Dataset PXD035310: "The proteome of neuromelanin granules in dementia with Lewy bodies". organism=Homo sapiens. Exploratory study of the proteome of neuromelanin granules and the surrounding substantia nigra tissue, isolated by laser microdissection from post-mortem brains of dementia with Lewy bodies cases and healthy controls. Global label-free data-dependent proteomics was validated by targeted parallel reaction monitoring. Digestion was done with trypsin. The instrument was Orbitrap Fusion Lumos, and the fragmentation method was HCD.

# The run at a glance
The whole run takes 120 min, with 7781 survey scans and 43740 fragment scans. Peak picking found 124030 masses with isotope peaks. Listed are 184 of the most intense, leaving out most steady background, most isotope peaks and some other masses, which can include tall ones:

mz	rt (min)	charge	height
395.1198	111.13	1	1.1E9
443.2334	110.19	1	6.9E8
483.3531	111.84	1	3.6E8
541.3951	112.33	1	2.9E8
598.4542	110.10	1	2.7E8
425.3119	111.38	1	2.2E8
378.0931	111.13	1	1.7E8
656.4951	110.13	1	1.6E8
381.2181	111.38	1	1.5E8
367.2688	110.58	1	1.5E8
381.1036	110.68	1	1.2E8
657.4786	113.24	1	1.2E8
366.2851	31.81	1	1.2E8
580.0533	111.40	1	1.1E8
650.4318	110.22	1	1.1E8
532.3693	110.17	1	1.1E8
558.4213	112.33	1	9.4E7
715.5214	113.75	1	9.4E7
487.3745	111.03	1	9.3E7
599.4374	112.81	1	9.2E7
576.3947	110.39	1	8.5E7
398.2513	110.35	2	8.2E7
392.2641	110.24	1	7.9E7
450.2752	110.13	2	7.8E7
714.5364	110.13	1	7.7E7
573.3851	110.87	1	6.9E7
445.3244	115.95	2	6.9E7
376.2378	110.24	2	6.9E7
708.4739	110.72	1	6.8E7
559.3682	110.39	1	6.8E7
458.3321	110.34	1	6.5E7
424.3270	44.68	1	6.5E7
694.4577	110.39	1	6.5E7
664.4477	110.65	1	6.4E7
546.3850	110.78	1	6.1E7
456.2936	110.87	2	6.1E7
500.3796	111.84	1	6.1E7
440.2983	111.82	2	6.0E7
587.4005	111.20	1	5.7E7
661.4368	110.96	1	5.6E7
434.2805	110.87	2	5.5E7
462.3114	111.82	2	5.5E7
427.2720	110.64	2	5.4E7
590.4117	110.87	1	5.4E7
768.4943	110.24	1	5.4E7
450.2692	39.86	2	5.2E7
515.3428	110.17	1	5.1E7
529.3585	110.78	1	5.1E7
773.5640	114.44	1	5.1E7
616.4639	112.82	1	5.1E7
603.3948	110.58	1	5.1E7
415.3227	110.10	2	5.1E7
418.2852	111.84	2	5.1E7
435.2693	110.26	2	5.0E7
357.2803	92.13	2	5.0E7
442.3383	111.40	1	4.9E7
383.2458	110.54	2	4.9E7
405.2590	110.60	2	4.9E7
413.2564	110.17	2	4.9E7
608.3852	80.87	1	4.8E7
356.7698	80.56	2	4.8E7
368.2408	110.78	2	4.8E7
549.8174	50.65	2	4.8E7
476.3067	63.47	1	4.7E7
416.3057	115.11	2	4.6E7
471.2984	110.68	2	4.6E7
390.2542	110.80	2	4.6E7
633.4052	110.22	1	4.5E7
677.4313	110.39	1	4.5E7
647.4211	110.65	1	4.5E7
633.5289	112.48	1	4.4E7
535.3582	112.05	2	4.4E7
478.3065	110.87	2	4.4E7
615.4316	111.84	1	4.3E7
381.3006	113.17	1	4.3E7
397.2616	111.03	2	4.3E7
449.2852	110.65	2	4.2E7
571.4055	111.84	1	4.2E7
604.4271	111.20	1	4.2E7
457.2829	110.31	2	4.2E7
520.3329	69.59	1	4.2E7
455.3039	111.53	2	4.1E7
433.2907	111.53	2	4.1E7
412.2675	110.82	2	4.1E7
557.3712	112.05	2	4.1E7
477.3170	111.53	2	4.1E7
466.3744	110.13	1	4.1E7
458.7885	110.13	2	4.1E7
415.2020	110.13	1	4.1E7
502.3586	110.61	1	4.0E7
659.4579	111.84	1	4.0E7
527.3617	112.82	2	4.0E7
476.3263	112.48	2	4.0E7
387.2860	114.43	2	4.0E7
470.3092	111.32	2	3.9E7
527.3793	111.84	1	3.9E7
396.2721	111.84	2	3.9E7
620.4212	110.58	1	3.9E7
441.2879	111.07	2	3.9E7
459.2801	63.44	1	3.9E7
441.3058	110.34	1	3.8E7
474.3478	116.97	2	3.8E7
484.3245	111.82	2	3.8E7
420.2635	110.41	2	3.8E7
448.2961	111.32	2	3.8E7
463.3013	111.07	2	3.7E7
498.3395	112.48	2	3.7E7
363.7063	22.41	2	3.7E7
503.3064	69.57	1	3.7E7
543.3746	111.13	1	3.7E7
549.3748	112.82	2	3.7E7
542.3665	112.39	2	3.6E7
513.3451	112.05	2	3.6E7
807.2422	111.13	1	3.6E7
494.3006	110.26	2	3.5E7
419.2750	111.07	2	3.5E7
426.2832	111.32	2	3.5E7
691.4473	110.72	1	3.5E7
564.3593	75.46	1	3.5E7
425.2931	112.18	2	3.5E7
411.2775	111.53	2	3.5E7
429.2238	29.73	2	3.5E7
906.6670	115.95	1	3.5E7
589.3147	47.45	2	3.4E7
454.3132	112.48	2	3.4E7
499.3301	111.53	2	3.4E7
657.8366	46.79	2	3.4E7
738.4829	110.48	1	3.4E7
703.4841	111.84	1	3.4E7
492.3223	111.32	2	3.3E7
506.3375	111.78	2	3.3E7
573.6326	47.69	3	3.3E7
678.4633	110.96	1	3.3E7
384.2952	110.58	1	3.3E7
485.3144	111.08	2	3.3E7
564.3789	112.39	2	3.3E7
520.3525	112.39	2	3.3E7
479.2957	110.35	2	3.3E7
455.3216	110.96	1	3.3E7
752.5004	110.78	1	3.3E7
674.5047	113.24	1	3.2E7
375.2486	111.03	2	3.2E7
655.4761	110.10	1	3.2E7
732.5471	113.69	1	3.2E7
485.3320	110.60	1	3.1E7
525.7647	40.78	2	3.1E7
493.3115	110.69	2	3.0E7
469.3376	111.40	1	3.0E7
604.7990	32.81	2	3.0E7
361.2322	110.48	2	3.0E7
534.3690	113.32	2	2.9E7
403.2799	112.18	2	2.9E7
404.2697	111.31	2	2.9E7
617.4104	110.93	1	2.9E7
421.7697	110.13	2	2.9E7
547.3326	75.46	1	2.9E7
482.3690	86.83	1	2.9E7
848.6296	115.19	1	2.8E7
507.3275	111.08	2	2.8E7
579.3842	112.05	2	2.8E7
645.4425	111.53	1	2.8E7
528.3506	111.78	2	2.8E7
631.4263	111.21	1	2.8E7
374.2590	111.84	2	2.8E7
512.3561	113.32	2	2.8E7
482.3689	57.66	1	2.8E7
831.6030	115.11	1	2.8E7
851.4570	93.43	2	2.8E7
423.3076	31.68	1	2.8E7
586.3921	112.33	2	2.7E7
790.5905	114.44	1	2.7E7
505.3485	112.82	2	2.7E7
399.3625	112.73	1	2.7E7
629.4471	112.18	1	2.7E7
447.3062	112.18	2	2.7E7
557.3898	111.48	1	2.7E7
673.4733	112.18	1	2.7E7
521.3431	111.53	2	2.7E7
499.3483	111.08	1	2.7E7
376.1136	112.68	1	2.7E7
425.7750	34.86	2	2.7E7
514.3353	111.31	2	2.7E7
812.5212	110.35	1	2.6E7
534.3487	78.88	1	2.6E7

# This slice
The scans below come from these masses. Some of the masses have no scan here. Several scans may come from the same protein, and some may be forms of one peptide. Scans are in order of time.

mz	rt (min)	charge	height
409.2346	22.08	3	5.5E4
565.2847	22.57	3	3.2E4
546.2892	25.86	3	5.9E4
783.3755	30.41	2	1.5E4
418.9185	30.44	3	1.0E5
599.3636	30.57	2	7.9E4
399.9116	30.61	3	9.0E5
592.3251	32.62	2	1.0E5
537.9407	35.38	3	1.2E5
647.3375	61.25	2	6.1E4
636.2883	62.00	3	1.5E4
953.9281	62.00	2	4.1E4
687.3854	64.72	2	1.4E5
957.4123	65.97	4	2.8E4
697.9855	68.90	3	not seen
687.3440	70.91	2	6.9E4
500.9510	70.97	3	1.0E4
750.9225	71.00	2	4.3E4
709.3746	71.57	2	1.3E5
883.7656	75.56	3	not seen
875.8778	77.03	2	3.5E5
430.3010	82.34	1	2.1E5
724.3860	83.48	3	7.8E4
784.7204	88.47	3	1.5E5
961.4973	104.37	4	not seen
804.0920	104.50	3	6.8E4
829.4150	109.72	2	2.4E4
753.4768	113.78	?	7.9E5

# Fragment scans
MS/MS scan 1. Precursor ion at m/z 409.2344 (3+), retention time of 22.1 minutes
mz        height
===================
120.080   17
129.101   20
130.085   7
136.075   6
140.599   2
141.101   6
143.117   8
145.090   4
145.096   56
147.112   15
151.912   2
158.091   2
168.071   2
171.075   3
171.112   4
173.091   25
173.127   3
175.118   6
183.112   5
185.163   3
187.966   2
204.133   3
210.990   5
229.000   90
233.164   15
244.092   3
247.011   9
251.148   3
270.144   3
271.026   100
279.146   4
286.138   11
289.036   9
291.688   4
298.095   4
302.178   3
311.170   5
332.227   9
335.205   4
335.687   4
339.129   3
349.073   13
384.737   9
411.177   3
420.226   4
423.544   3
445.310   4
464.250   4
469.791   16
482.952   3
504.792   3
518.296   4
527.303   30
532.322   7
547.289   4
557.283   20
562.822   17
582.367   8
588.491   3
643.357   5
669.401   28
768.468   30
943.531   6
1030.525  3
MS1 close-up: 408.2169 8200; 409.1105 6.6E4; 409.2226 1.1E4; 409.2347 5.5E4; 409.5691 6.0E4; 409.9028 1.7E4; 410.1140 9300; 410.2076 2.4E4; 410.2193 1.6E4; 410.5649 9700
First choice: TADGIVSHLK(+57.02)K
Confidence: 0.75
Ions assigned: 147.112 y1; 332.227 y2; 445.310 y3; 582.367 y4; 291.688 y4++; 669.401 y5; 335.205 y5++; 768.468 y6; 384.737 y6++; 469.791 y8++; 527.303 y9++; 562.822 y10++; 173.091 b2; 129.101 y1-H2O; 130.085 y1-NH3; 518.296 y9-H2O++; 145.096 a2; 143.117 internal-GI-CO; 171.112 internal-GI; 244.092 internal-ADG; 251.148 internal-HL; 286.138 internal-DGI

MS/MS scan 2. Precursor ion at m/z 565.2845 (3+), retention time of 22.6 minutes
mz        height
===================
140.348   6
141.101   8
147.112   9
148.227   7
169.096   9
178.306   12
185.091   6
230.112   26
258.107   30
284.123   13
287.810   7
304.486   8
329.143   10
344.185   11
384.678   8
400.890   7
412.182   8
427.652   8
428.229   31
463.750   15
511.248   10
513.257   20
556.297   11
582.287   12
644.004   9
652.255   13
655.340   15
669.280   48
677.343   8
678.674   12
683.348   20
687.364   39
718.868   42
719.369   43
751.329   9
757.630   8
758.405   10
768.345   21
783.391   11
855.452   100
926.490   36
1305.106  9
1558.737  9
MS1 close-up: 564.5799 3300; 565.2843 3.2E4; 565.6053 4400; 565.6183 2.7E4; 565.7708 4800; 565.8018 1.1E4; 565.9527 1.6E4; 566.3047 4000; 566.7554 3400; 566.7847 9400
First choice: (+57.02)-AEAGPEGVAPAPEGEKK
Confidence: 0.85
Ions assigned: 147.112 y1; 687.364 y6; 344.185 y6++; 758.405 y7; 855.452 y8; 428.229 y8++; 926.490 y9; 463.750 y9++; 683.348 y14++; 718.868 y15++; 783.391 y16++; 258.107 b2; 329.143 b3; 669.280 b7; 768.345 b8; 230.112 a2; 141.101 internal-AP-CO; 169.096 internal-AP; 284.123 internal-GPE; 719.369 y15++ M+1

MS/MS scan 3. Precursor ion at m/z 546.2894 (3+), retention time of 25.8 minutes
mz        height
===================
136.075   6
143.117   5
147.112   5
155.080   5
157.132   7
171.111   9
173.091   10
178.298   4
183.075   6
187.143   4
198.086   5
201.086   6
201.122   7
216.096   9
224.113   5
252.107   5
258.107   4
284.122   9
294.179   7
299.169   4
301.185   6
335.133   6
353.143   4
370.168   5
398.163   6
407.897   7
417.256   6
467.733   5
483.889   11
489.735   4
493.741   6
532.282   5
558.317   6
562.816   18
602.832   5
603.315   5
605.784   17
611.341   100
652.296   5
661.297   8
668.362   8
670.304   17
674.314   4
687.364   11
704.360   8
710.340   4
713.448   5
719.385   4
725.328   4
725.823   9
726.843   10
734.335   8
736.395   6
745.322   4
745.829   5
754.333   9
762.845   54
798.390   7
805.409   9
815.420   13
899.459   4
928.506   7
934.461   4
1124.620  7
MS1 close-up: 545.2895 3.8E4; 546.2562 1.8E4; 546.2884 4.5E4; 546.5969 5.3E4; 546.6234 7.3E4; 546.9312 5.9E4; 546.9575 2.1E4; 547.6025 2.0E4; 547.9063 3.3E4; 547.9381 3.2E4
First choice: EATNPPVIQEEK(+57.02)PK
Confidence: 0.20
Next best: EATNPPVIQEEKPK(+57.02) 0.20; EATNPPVIQEE(+57.02)KPK 0.20
Ions assigned, taking the likeliest candidate: 147.112 y1; 558.317 y4; 687.364 y5; 815.420 y6; 928.506 y7; 1124.620 y9; 562.816 y9++; 611.341 y10++; 668.362 y11++; 201.086 b2; 798.390 y6-NH3; 602.832 y10-NH3++; 183.075 b2-H2O; 284.122 b3-H2O; 398.163 b4-H2O; 805.409 b8-NH3; 173.091 a2; 198.086 internal-TN-H2O; 216.096 internal-TN; 258.107 internal-QE; 294.179 internal-PPV

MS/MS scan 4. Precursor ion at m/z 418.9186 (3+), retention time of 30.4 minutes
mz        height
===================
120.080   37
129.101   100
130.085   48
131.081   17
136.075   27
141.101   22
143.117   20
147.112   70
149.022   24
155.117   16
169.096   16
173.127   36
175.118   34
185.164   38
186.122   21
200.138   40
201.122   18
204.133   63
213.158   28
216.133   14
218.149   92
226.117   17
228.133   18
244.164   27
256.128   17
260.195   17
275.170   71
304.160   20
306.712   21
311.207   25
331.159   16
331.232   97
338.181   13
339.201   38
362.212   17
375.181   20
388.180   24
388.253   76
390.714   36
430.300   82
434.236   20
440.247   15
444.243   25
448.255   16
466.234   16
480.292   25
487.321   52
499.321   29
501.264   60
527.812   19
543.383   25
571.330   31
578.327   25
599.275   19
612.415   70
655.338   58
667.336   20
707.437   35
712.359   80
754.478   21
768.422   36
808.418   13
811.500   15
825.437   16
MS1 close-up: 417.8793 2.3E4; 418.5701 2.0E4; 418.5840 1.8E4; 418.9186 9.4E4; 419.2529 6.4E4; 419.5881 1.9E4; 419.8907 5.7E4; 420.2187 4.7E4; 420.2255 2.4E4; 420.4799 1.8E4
First choice: LSKD(+57.02)PNIVIAK
Confidence: 0.45
Next best: LSK(+57.02)DPNIVIAK 0.25
Ions assigned, taking the likeliest candidate: 147.112 y1; 218.149 y2; 331.232 y3; 430.300 y4; 543.383 y5; 754.478 y7; 527.812 y9++; 571.330 y10++; 201.122 b2; 501.264 b4; 712.359 b6; 825.437 b7; 129.101 y1-H2O; 130.085 y1-NH3; 200.138 y2-H2O; 311.207 b3-H2O; 808.418 b7-NH3; 173.127 a2; 388.180 internal-SKD(+57.02)

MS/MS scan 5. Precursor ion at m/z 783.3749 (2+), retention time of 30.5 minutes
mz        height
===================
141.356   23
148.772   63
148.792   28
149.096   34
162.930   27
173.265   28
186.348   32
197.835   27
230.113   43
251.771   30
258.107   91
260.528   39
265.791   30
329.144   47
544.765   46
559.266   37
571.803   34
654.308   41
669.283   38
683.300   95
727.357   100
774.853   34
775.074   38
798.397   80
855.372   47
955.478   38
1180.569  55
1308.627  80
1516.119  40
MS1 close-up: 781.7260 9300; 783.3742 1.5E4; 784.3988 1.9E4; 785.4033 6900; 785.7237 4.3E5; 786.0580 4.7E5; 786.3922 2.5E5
First choice: (+57.02)-AEAGPEGVAPAPEGEK
Confidence: 0.35
Ions assigned: 559.266 y5; 727.357 y7; 798.397 y8; 1180.569 y12; 1308.627 y14; 258.107 b2; 329.144 b3; 669.283 b7; 230.113 a2; 774.853 precursor-NH3++

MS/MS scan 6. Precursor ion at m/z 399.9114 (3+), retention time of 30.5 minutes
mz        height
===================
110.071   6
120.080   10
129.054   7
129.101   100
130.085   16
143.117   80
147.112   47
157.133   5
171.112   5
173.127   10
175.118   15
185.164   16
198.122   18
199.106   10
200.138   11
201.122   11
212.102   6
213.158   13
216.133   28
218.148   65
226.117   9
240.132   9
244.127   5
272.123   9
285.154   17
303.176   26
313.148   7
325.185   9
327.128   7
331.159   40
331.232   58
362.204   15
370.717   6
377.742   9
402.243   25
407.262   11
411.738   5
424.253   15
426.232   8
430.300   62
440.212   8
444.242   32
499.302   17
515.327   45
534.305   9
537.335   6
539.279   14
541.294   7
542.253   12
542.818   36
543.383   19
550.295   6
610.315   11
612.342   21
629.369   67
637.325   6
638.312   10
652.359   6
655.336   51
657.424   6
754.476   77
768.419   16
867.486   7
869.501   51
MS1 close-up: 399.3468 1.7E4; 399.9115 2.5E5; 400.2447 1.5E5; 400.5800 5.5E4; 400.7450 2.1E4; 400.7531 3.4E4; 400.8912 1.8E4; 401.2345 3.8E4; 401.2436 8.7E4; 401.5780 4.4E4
First choice: LSKDPNIVIAK
Confidence: 0.99
Ions assigned: 147.112 y1; 218.148 y2; 331.232 y3; 430.300 y4; 543.383 y5; 657.424 y6; 754.476 y7; 377.742 y7++; 869.501 y8; 499.302 y9++; 542.818 y10++; 201.122 b2; 444.242 b4; 541.294 b5; 655.336 b6; 768.419 b7; 867.486 b8; 129.101 y1-H2O; 130.085 y1-NH3; 200.138 y2-H2O; 534.305 y10-NH3++; 426.232 b4-H2O; 637.325 b6-H2O; 638.312 b6-NH3; 173.127 a2; 185.164 internal-IV-CO; 198.122 internal-SK-H2O; 212.102 internal-PN; 213.158 internal-IV; 216.133 internal-SK; 244.127 internal-KD; 313.148 internal-SKD-H2O; 325.185 internal-PNI; 327.128 internal-DPN; 331.159 internal-SKD; 424.253 internal-PNIV; 440.212 internal-DPNI; 537.335 internal-PNIVI

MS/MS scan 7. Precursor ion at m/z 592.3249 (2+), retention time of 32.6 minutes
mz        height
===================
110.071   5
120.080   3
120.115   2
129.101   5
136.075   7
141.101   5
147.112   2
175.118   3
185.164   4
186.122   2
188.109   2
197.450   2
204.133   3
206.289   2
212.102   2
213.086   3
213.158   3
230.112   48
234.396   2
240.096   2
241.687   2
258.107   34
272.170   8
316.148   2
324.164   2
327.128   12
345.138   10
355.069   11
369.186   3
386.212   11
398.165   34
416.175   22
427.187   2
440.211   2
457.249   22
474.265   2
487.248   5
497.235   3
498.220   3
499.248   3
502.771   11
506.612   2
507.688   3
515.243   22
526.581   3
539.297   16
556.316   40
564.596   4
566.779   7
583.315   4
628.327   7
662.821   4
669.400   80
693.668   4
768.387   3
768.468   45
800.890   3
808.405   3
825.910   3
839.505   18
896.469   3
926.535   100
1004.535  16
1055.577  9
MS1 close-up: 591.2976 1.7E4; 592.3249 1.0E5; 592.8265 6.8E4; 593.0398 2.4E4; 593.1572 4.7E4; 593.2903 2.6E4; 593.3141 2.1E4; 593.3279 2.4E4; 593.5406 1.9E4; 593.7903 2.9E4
First choice: (+57.02)-AESAVIVANPR
Confidence: 0.80
Ions assigned: 175.118 y1; 272.170 y2; 386.212 y3; 457.249 y4; 556.316 y5; 669.400 y6; 768.468 y7; 839.505 y8; 926.535 y9; 1055.577 y10; 258.107 b2; 345.138 b3; 416.175 b4; 515.243 b5; 628.327 b6; 369.186 y3-NH3; 240.096 b2-H2O; 327.128 b3-H2O; 398.165 b4-H2O; 497.235 b5-H2O; 230.112 a2; 487.248 a5; 583.315 precursor-H2O++; 185.164 internal-VI-CO; 212.102 internal-NP; 213.158 internal-VI

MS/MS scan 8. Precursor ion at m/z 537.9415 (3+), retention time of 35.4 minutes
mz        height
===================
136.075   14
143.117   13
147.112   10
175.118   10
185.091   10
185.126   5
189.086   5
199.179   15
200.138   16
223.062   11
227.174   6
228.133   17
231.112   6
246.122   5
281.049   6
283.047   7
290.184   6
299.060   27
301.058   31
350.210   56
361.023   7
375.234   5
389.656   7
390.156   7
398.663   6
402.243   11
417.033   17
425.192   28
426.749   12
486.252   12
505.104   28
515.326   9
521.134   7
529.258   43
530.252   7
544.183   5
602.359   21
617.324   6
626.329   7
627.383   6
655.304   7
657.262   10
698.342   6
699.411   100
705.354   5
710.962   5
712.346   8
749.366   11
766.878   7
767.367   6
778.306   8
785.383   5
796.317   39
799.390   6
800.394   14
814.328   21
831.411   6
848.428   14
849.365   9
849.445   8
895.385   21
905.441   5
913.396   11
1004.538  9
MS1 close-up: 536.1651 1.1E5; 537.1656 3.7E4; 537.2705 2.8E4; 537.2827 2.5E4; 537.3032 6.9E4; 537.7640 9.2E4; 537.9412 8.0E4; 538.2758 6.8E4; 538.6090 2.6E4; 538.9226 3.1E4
First choice: GTEH(+57.02)SGSTVPSILNR
Confidence: 0.15
Next best: (+57.02)-GTEHSGSTVPSILNR 0.10
Ions assigned, taking the likeliest candidate: 175.118 y1; 402.243 y3; 515.326 y4; 602.359 y5; 699.411 y6; 350.210 y6++; 814.328 b8; 913.396 b9; 796.317 b8-H2O; 398.663 b8-H2O++; 895.385 b9-H2O

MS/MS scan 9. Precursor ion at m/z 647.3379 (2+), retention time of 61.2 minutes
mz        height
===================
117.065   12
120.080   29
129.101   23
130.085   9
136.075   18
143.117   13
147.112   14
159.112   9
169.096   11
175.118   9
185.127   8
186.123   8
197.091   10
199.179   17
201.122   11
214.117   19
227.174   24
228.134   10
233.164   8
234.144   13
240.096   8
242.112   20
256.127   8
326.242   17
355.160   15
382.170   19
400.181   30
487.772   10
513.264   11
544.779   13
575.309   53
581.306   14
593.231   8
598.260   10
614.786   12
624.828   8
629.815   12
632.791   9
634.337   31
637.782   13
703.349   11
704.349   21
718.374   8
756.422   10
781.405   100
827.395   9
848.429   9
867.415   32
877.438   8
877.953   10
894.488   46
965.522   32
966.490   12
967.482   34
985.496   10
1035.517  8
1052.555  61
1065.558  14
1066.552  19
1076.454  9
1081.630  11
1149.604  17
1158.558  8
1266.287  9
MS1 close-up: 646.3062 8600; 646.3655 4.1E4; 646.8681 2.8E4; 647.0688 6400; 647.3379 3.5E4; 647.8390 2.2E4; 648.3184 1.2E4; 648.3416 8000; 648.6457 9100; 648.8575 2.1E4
First choice: (+57.02)-SPSAIFSAELSK
Confidence: 0.80
Ions assigned: 147.112 y1; 234.144 y2; 634.337 y6; 781.405 y7; 894.488 y8; 965.522 y9; 1052.555 y10; 1149.604 y11; 575.309 y11++; 242.112 b2; 400.181 b4; 513.264 b5; 129.101 y1-H2O; 130.085 y1-NH3; 382.170 b4-H2O; 117.065 a1; 214.117 a2; 185.127 internal-AI; 201.122 internal-LS; 256.127 internal-PSA; 120.080 immonium F

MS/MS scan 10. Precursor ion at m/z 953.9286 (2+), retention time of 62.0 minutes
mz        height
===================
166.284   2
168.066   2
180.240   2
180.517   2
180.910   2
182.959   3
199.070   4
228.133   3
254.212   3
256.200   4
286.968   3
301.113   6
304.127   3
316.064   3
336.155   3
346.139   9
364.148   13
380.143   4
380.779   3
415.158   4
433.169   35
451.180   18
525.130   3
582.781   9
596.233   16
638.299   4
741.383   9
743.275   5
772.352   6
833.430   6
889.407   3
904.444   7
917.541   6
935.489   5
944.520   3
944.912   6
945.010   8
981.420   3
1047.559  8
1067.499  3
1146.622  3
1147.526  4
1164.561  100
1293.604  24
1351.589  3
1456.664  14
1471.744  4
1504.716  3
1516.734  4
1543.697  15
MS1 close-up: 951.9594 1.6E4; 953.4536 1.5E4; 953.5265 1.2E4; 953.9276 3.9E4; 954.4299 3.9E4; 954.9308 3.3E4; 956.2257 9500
First choice: (+42.01)-SSFSYEPYYSTSYKR
Confidence: 0.99
Ions assigned: 741.383 y6; 904.444 y7; 1067.499 y8; 1164.561 y9; 582.781 y9++; 1293.604 y10; 1456.664 y11; 1543.697 y12; 772.352 y12++; 889.407 y14++; 364.148 b3; 451.180 b4; 1147.526 y9-NH3; 638.299 y10-H2O++; 199.070 b2-H2O; 346.139 b3-H2O; 433.169 b4-H2O; 596.233 b5-H2O; 336.155 a3; 944.912 precursor-H2O++; 380.143 internal-SYE

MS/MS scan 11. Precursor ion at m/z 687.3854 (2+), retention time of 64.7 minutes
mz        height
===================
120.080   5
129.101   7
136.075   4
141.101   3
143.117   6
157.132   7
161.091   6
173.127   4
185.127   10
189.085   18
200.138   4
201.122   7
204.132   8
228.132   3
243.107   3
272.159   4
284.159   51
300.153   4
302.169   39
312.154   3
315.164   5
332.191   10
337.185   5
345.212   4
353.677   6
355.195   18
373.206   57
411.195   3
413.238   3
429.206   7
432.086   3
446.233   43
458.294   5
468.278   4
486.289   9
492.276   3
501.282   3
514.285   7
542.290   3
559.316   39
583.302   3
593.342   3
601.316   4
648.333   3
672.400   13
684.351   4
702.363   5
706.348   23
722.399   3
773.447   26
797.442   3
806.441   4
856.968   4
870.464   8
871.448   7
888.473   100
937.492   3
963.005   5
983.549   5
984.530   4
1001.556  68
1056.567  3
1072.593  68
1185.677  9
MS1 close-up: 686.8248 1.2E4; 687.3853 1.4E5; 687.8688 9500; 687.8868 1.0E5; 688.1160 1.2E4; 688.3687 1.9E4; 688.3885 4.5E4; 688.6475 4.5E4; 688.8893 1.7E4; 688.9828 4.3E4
First choice: unidentified

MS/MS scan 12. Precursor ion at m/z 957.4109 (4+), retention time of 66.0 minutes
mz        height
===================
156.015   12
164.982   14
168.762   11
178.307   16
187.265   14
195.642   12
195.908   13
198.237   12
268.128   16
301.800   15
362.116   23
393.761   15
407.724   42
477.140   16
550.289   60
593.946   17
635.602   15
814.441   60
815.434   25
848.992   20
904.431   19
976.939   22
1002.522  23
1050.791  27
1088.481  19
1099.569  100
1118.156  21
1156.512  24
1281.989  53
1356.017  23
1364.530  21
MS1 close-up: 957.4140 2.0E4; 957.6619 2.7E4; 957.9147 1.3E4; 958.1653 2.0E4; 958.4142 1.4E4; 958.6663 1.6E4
First choice: C(+39.99)FADSLEQTNHEKDSESSNDDTSFPSTPEGIKDR
Confidence: 0.40
Ions assigned: 814.441 y7; 407.724 y7++; 1002.522 y9; 1099.569 y10; 550.289 y10++; 976.939 y18++; 1050.791 y28+++; 1088.481 y29+++; 362.116 b3; 477.140 b4; 1364.530 b24++; 1281.989 b23-H2O++; 1356.017 b24-NH3++

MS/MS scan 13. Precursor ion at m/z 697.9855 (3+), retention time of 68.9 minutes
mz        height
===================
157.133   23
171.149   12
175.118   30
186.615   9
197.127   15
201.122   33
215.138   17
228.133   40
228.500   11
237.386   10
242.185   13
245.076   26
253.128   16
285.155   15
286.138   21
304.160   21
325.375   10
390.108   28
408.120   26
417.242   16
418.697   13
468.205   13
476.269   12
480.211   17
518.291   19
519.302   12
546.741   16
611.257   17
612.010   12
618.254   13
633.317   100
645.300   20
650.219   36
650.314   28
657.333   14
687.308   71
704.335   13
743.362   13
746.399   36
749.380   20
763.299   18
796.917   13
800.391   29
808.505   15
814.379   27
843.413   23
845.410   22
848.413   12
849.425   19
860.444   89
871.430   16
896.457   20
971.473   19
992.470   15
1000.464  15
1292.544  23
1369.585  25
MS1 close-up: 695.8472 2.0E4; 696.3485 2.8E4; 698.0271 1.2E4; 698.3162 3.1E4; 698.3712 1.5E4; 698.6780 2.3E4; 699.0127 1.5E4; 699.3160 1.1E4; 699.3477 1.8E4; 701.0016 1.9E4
First choice: AFTH(+57.02)TAQYDEAISDYFR
Confidence: 0.15
Next best: (+57.02)-AFTHTAQYDEAISDYFR 0.15
Ions assigned, taking the likeliest candidate: 175.118 y1; 687.308 y5; 800.391 y6; 871.430 y7; 1000.464 y8; 814.379 b7; 546.741 b9++; 611.257 b10++; 1292.544 b11; 480.211 b8-H2O++

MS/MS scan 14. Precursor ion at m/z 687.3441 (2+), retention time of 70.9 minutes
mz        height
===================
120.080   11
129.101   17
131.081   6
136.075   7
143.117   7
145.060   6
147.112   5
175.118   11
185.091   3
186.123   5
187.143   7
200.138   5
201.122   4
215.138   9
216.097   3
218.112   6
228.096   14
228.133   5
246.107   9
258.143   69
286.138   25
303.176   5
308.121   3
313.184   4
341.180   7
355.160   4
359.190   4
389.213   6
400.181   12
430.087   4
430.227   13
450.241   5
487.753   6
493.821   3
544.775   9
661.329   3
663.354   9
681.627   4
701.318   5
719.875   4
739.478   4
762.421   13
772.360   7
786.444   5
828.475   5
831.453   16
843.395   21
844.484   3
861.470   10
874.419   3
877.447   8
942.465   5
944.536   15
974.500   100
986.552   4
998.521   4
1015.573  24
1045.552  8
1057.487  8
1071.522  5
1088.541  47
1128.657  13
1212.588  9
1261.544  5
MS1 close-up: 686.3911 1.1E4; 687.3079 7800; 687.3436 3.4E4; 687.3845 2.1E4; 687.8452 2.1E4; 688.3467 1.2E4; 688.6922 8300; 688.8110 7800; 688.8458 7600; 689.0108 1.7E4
First choice: (+57.02)-DLNPDVNVFQR
Confidence: 0.50
Next best: D(+57.02)LNPDVNVFQR 0.15
Ions assigned, taking the likeliest candidate: 175.118 y1; 303.176 y2; 450.241 y3; 663.354 y5; 762.421 y6; 877.447 y7; 974.500 y8; 487.753 y8++; 1088.541 y9; 544.775 y9++; 286.138 b2; 400.181 b3; 145.060 a1; 258.143 a2; 200.138 internal-LN-CO; 228.133 internal-LN; 313.184 internal-VNV; 120.080 immonium F

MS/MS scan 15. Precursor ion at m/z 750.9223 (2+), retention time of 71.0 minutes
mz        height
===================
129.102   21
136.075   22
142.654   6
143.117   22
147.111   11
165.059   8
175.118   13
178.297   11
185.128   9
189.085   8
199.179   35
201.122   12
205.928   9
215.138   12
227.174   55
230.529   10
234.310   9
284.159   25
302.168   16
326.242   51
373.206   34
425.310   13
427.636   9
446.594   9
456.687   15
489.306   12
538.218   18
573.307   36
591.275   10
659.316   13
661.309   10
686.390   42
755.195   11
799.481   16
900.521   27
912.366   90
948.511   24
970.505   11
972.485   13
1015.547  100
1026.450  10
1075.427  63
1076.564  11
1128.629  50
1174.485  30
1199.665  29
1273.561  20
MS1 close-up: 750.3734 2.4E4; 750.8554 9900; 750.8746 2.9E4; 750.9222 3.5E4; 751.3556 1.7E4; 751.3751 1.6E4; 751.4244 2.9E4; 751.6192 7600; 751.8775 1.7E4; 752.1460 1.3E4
First choice: TSIAIDTIINQK(+27.99)R
Confidence: 0.90
Ions assigned: 175.118 y1; 573.307 y4; 686.390 y5; 799.481 y6; 900.521 y7; 1015.547 y8; 1128.629 y9; 1199.665 y10; 189.085 b2; 302.168 b3; 373.206 b4; 284.159 b3-H2O

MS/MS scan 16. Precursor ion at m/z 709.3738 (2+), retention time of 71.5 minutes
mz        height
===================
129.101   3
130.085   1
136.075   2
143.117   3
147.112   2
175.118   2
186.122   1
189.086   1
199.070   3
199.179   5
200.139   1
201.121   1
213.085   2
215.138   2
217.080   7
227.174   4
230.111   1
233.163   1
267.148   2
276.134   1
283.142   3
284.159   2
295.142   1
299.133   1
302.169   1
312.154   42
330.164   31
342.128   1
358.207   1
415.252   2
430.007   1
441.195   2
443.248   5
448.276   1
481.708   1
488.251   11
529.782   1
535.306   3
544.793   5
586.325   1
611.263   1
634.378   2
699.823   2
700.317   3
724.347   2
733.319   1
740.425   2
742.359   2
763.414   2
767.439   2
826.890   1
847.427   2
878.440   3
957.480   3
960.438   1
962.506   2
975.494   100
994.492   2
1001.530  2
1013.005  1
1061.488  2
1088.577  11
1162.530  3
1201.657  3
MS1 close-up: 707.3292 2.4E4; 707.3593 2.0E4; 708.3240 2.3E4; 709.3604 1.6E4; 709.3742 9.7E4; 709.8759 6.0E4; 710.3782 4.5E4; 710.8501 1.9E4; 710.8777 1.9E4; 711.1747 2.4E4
First choice: DTLLPDEVSTLSK
Confidence: 0.99
Ions assigned: 147.112 y1; 448.276 y4; 535.306 y5; 634.378 y6; 763.414 y7; 878.440 y8; 975.494 y9; 488.251 y9++; 1088.577 y10; 544.793 y10++; 1201.657 y11; 217.080 b2; 330.164 b3; 443.248 b4; 129.101 y1-H2O; 130.085 y1-NH3; 957.480 y9-H2O; 199.070 b2-H2O; 312.154 b3-H2O; 189.086 a2; 302.169 a3; 415.252 a4; 199.179 internal-LL-CO; 201.121 internal-LS; 213.085 internal-PD; 215.138 internal-TL; 227.174 internal-LL; 342.128 internal-PDE; 441.195 internal-PDEV

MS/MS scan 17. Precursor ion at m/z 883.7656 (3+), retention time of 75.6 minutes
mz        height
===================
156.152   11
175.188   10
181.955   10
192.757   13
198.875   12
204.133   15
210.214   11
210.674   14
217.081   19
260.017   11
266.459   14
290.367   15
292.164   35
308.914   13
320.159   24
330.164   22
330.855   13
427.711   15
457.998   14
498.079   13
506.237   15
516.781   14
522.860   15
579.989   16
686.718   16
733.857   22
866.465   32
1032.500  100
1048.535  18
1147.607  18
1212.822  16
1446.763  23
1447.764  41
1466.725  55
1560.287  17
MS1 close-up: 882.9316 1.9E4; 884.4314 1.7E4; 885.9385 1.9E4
First choice: SEIANAPDGAGSLPC(+57.02)TELPH(+57.02)DLSLK
Confidence: 0.25
Next best: SEIANAPDGAGSLPC(+57.02)TELPHDLSLK(+57.02) 0.05; SEIANAPDGAGSLPC(+57.02)TELPHD(+57.02)LSLK 0.05
Ions assigned, taking the likeliest candidate: 866.465 y7; 1466.725 y12; 733.857 y12++; 1032.500 y19++; 217.081 b2; 330.164 b3

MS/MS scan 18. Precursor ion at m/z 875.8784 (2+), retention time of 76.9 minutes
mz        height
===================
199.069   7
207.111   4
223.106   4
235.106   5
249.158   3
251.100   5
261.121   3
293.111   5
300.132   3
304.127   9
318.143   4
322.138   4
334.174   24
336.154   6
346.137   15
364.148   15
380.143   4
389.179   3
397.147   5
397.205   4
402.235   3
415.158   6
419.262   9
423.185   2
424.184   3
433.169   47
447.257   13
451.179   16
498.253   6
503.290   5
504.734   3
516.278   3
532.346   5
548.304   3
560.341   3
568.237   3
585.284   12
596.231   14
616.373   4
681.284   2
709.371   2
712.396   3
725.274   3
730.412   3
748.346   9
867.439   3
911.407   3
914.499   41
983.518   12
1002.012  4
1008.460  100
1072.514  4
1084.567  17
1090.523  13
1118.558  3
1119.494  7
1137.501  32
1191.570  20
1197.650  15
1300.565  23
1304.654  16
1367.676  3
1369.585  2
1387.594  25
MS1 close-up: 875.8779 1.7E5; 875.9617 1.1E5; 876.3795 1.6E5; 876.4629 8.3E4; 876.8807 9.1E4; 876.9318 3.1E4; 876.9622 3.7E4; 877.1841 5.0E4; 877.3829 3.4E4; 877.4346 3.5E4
Compared with scan 10, the neutral mass is about 156.10 Da lighter. Shared peaks include that scan's b3 and b4. Shifted by that mass, divided by the ion's charge: that scan's y6 to 585.284 (y5 here), y7 to 748.346 (y6 here), y8 to 911.407 (y7 here), y9 to 1008.460 (y8 here), y9++ to 504.734 (y8++ here).
First choice: (+42.01)-SSFSYEPYYSTSYK
Confidence: 0.99
Ions assigned: 397.205 y3; 498.253 y4; 585.284 y5; 748.346 y6; 911.407 y7; 1008.460 y8; 504.734 y8++; 1137.501 y9; 1300.565 y10; 1387.594 y11; 364.148 b3; 451.179 b4; 1119.494 y9-H2O; 1369.585 y11-H2O; 199.069 b2-H2O; 346.137 b3-H2O; 433.169 b4-H2O; 596.231 b5-H2O; 725.274 b6-H2O; 336.154 a3; 423.185 a4; 207.111 internal-SF-CO; 223.106 internal-SY-CO; 235.106 internal-SF; 251.100 internal-SY; 261.121 internal-PY; 293.111 internal-YE; 304.127 internal-SFS-H2O; 322.138 internal-SFS; 380.143 internal-SYE; 424.184 internal-PYY

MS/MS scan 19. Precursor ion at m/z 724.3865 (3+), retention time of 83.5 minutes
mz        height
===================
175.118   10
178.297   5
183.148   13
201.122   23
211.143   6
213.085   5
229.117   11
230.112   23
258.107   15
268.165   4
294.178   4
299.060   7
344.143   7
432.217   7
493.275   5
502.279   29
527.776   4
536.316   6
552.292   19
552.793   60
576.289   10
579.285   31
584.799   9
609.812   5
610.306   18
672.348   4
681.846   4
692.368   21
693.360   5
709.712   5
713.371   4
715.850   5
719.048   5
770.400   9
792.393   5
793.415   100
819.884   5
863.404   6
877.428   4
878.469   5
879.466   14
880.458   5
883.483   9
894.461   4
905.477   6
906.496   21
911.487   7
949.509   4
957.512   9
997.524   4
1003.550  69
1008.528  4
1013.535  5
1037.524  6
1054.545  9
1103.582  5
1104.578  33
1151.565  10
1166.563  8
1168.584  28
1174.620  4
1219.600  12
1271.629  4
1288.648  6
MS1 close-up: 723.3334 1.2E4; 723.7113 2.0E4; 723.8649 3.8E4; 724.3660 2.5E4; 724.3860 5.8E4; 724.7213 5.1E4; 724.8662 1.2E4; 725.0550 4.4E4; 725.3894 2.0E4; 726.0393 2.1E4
First choice: AENGK(+58.01)LVINGNPITIFQER
Confidence: 0.65
Ions assigned: 175.118 y1; 432.217 y3; 579.285 y4; 692.368 y5; 793.415 y6; 906.496 y7; 1003.550 y8; 502.279 y8++; 1174.620 y10; 1288.648 y11; 770.400 b7; 883.483 b8; 997.524 b9; 1054.545 b10; 527.776 b10++; 1168.584 b11; 584.799 b11++; 493.275 y8-H2O++; 1271.629 y11-NH3; 1037.524 b10-NH3; 1151.565 b11-NH3; 576.289 b11-NH3++; 183.148 internal-PI-CO; 211.143 internal-PI; 230.112 internal-QE-CO; 258.107 internal-QE

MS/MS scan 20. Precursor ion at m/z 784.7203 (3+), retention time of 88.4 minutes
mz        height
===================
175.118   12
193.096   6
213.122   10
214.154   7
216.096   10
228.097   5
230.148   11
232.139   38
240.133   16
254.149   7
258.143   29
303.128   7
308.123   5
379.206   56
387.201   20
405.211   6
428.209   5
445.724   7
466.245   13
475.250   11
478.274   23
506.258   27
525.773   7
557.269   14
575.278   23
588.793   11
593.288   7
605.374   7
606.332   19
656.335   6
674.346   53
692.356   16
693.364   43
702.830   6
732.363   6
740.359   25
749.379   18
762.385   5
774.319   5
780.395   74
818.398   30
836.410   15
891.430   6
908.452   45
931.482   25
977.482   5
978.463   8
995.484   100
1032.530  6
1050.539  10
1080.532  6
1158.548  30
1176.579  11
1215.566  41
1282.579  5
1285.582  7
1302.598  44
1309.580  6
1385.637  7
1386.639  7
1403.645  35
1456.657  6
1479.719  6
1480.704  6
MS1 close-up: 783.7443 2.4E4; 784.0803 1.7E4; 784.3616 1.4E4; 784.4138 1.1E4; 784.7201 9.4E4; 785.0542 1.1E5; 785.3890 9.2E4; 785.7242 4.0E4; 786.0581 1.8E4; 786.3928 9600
First choice: (+57.02)-LSFTSVGSITSGYSQSSQVFGR
Confidence: 0.65
Ions assigned: 175.118 y1; 232.139 y2; 379.206 y3; 478.274 y4; 606.332 y5; 693.364 y6; 780.395 y7; 908.452 y8; 995.484 y9; 1158.548 y10; 1215.566 y11; 1302.598 y12; 1403.645 y13; 258.143 b2; 405.211 b3; 506.258 b4; 593.288 b5; 692.356 b6; 749.379 b7; 836.410 b8; 1050.539 b10; 762.385 y7-H2O; 891.430 y8-NH3; 445.724 y8-H2O++; 977.482 y9-H2O; 978.463 y9-NH3; 1285.582 y12-NH3; 1385.637 y13-H2O; 240.133 b2-H2O; 387.201 b3-H2O; 575.278 b5-H2O; 674.346 b6-H2O; 818.398 b8-H2O; 931.482 b9-H2O; 1032.530 b10-H2O; 1176.579 b12-H2O; 230.148 a2; 216.096 internal-SQ; 303.128 internal-SQS; 308.123 internal-SGY; 1386.639 y13-H2O M+1

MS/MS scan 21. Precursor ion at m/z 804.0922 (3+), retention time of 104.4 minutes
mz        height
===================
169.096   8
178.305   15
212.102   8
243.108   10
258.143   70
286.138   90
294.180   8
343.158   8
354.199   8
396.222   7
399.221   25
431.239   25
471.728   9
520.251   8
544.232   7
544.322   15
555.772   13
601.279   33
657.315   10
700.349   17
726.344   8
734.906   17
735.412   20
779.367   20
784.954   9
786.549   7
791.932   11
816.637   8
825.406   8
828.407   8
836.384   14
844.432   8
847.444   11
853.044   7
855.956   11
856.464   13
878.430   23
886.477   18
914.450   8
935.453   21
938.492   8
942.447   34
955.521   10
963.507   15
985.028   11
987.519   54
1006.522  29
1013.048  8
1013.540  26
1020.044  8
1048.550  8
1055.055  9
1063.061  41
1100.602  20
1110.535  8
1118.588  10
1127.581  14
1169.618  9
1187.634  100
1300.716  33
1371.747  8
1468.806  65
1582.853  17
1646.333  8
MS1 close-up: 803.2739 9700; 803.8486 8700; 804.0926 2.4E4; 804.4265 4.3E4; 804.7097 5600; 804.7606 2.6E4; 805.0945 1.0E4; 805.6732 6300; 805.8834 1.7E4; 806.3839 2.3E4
First choice: (+57.02)-VELSDVQNPAISITENVLHFK
Confidence: 0.80
Ions assigned: 294.180 y2; 431.239 y3; 544.322 y4; 886.477 y7; 987.519 y8; 1100.602 y9; 1187.634 y10; 1300.716 y11; 1371.747 y12; 1468.806 y13; 734.906 y13++; 1582.853 y14; 791.932 y14++; 855.956 y15++; 1006.522 y18++; 1063.061 y19++; 1127.581 y20++; 286.138 b2; 399.221 b3; 601.279 b5; 700.349 b6; 828.407 b7; 942.447 b8; 1110.535 b10; 1169.618 y10-H2O; 847.444 y15-NH3++; 258.143 a2; 914.450 a8; 169.096 internal-PA; 212.102 internal-NP; 243.108 internal-QN; 343.158 internal-DVQ; 396.222 internal-NPAI; 735.412 y13++ M+1; 856.464 y15++ M+1

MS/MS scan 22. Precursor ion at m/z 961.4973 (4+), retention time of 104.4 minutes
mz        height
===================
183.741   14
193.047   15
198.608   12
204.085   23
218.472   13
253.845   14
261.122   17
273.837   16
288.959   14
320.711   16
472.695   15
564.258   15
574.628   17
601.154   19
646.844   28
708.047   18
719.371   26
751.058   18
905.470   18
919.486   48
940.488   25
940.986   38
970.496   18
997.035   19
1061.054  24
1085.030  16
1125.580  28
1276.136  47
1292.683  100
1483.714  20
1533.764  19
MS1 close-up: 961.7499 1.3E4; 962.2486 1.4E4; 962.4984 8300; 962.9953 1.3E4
First choice: unassigned

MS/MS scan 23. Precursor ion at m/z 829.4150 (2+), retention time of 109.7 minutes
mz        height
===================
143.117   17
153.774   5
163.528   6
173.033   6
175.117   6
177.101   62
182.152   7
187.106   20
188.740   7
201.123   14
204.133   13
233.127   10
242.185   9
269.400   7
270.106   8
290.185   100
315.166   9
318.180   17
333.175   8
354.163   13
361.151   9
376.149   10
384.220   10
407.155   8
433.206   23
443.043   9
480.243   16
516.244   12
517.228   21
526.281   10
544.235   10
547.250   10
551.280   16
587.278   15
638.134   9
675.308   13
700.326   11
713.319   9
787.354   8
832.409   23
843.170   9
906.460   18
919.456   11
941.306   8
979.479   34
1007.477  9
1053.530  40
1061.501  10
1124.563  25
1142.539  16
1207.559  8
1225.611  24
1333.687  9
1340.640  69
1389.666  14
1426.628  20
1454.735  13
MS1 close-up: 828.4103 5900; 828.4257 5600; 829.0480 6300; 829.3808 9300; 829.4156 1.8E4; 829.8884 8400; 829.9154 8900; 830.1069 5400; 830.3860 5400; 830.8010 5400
First choice: (+57.02)-FLDTAFNLQAFEGK
Confidence: 0.65
Ions assigned: 204.133 y2; 333.175 y3; 480.243 y4; 551.280 y5; 906.460 y8; 1053.530 y9; 1124.563 y10; 1225.611 y11; 1340.640 y12; 318.180 b2; 433.206 b3; 979.479 b8; 187.106 y2-NH3; 315.166 y3-H2O; 516.244 b4-H2O; 587.278 b5-H2O; 177.101 a1; 290.185 a2

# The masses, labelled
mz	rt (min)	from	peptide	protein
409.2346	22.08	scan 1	TADGIVSHLK(+57.02)K (uncertain)	PDIA3, if the peptide is right
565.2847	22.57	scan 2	(+57.02)-AEAGPEGVAPAPEGEKK	HYOU1
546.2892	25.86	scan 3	EATNPPVIQEEK(+57.02)PK (only a guess)	PDIA3, if the peptide is right
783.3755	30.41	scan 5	(+57.02)-AEAGPEGVAPAPEGEK (only a guess)	HYOU1, if the peptide is right
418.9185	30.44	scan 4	LSKD(+57.02)PNIVIAK (only a guess)	PDIA3, if the peptide is right
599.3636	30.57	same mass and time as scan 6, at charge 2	LSKDPNIVIAK	PDIA3
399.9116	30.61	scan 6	LSKDPNIVIAK	PDIA3
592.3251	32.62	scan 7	(+57.02)-AESAVIVANPR (uncertain)	RTN4, if the peptide is right
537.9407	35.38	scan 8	GTEH(+57.02)SGSTVPSILNR (only a guess)	ATP6V0A1, if the peptide is right
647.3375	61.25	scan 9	(+57.02)-SPSAIFSAELSK (uncertain)	RTN4, if the peptide is right
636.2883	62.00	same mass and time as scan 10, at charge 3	(+42.01)-SSFSYEPYYSTSYKR	NEFL
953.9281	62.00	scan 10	(+42.01)-SSFSYEPYYSTSYKR	NEFL
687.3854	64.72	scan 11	unlabelled	-
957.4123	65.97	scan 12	C(+39.99)FADSLEQTNHEKDSESSNDDTSFPSTPEGIKDR (only a guess)	RTN4, if the peptide is right
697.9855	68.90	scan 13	AFTH(+57.02)TAQYDEAISDYFR (only a guess)	ATIC, if the peptide is right
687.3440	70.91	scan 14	(+57.02)-DLNPDVNVFQR (uncertain)	ATP6V0A1, if the peptide is right
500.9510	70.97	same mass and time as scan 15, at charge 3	TSIAIDTIINQK(+27.99)R	ATP5F1A
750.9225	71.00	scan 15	TSIAIDTIINQK(+27.99)R	ATP5F1A
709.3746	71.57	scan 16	DTLLPDEVSTLSK	RTN4
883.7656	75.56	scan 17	SEIANAPDGAGSLPC(+57.02)TELPH(+57.02)DLSLK (only a guess)	RTN4, if the peptide is right
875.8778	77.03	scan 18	(+42.01)-SSFSYEPYYSTSYK	NEFL
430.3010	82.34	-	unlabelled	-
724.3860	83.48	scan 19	AENGK(+58.01)LVINGNPITIFQER (uncertain)	GAPDH, if the peptide is right
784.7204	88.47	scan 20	(+57.02)-LSFTSVGSITSGYSQSSQVFGR (uncertain)	NEFL, if the peptide is right
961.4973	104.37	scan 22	unlabelled	-
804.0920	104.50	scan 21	(+57.02)-VELSDVQNPAISITENVLHFK (uncertain)	HACD3, if the peptide is right
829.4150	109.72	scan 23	(+57.02)-FLDTAFNLQAFEGK (uncertain)	OGDHL, if the peptide is right
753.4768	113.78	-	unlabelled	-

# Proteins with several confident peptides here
- Scans 10 and 18: 2 peptides of Neurofilament light polypeptide (NEFL, P07196). These scans cover residues 2-16 of its 543 residues. Scan 20 may belong here too.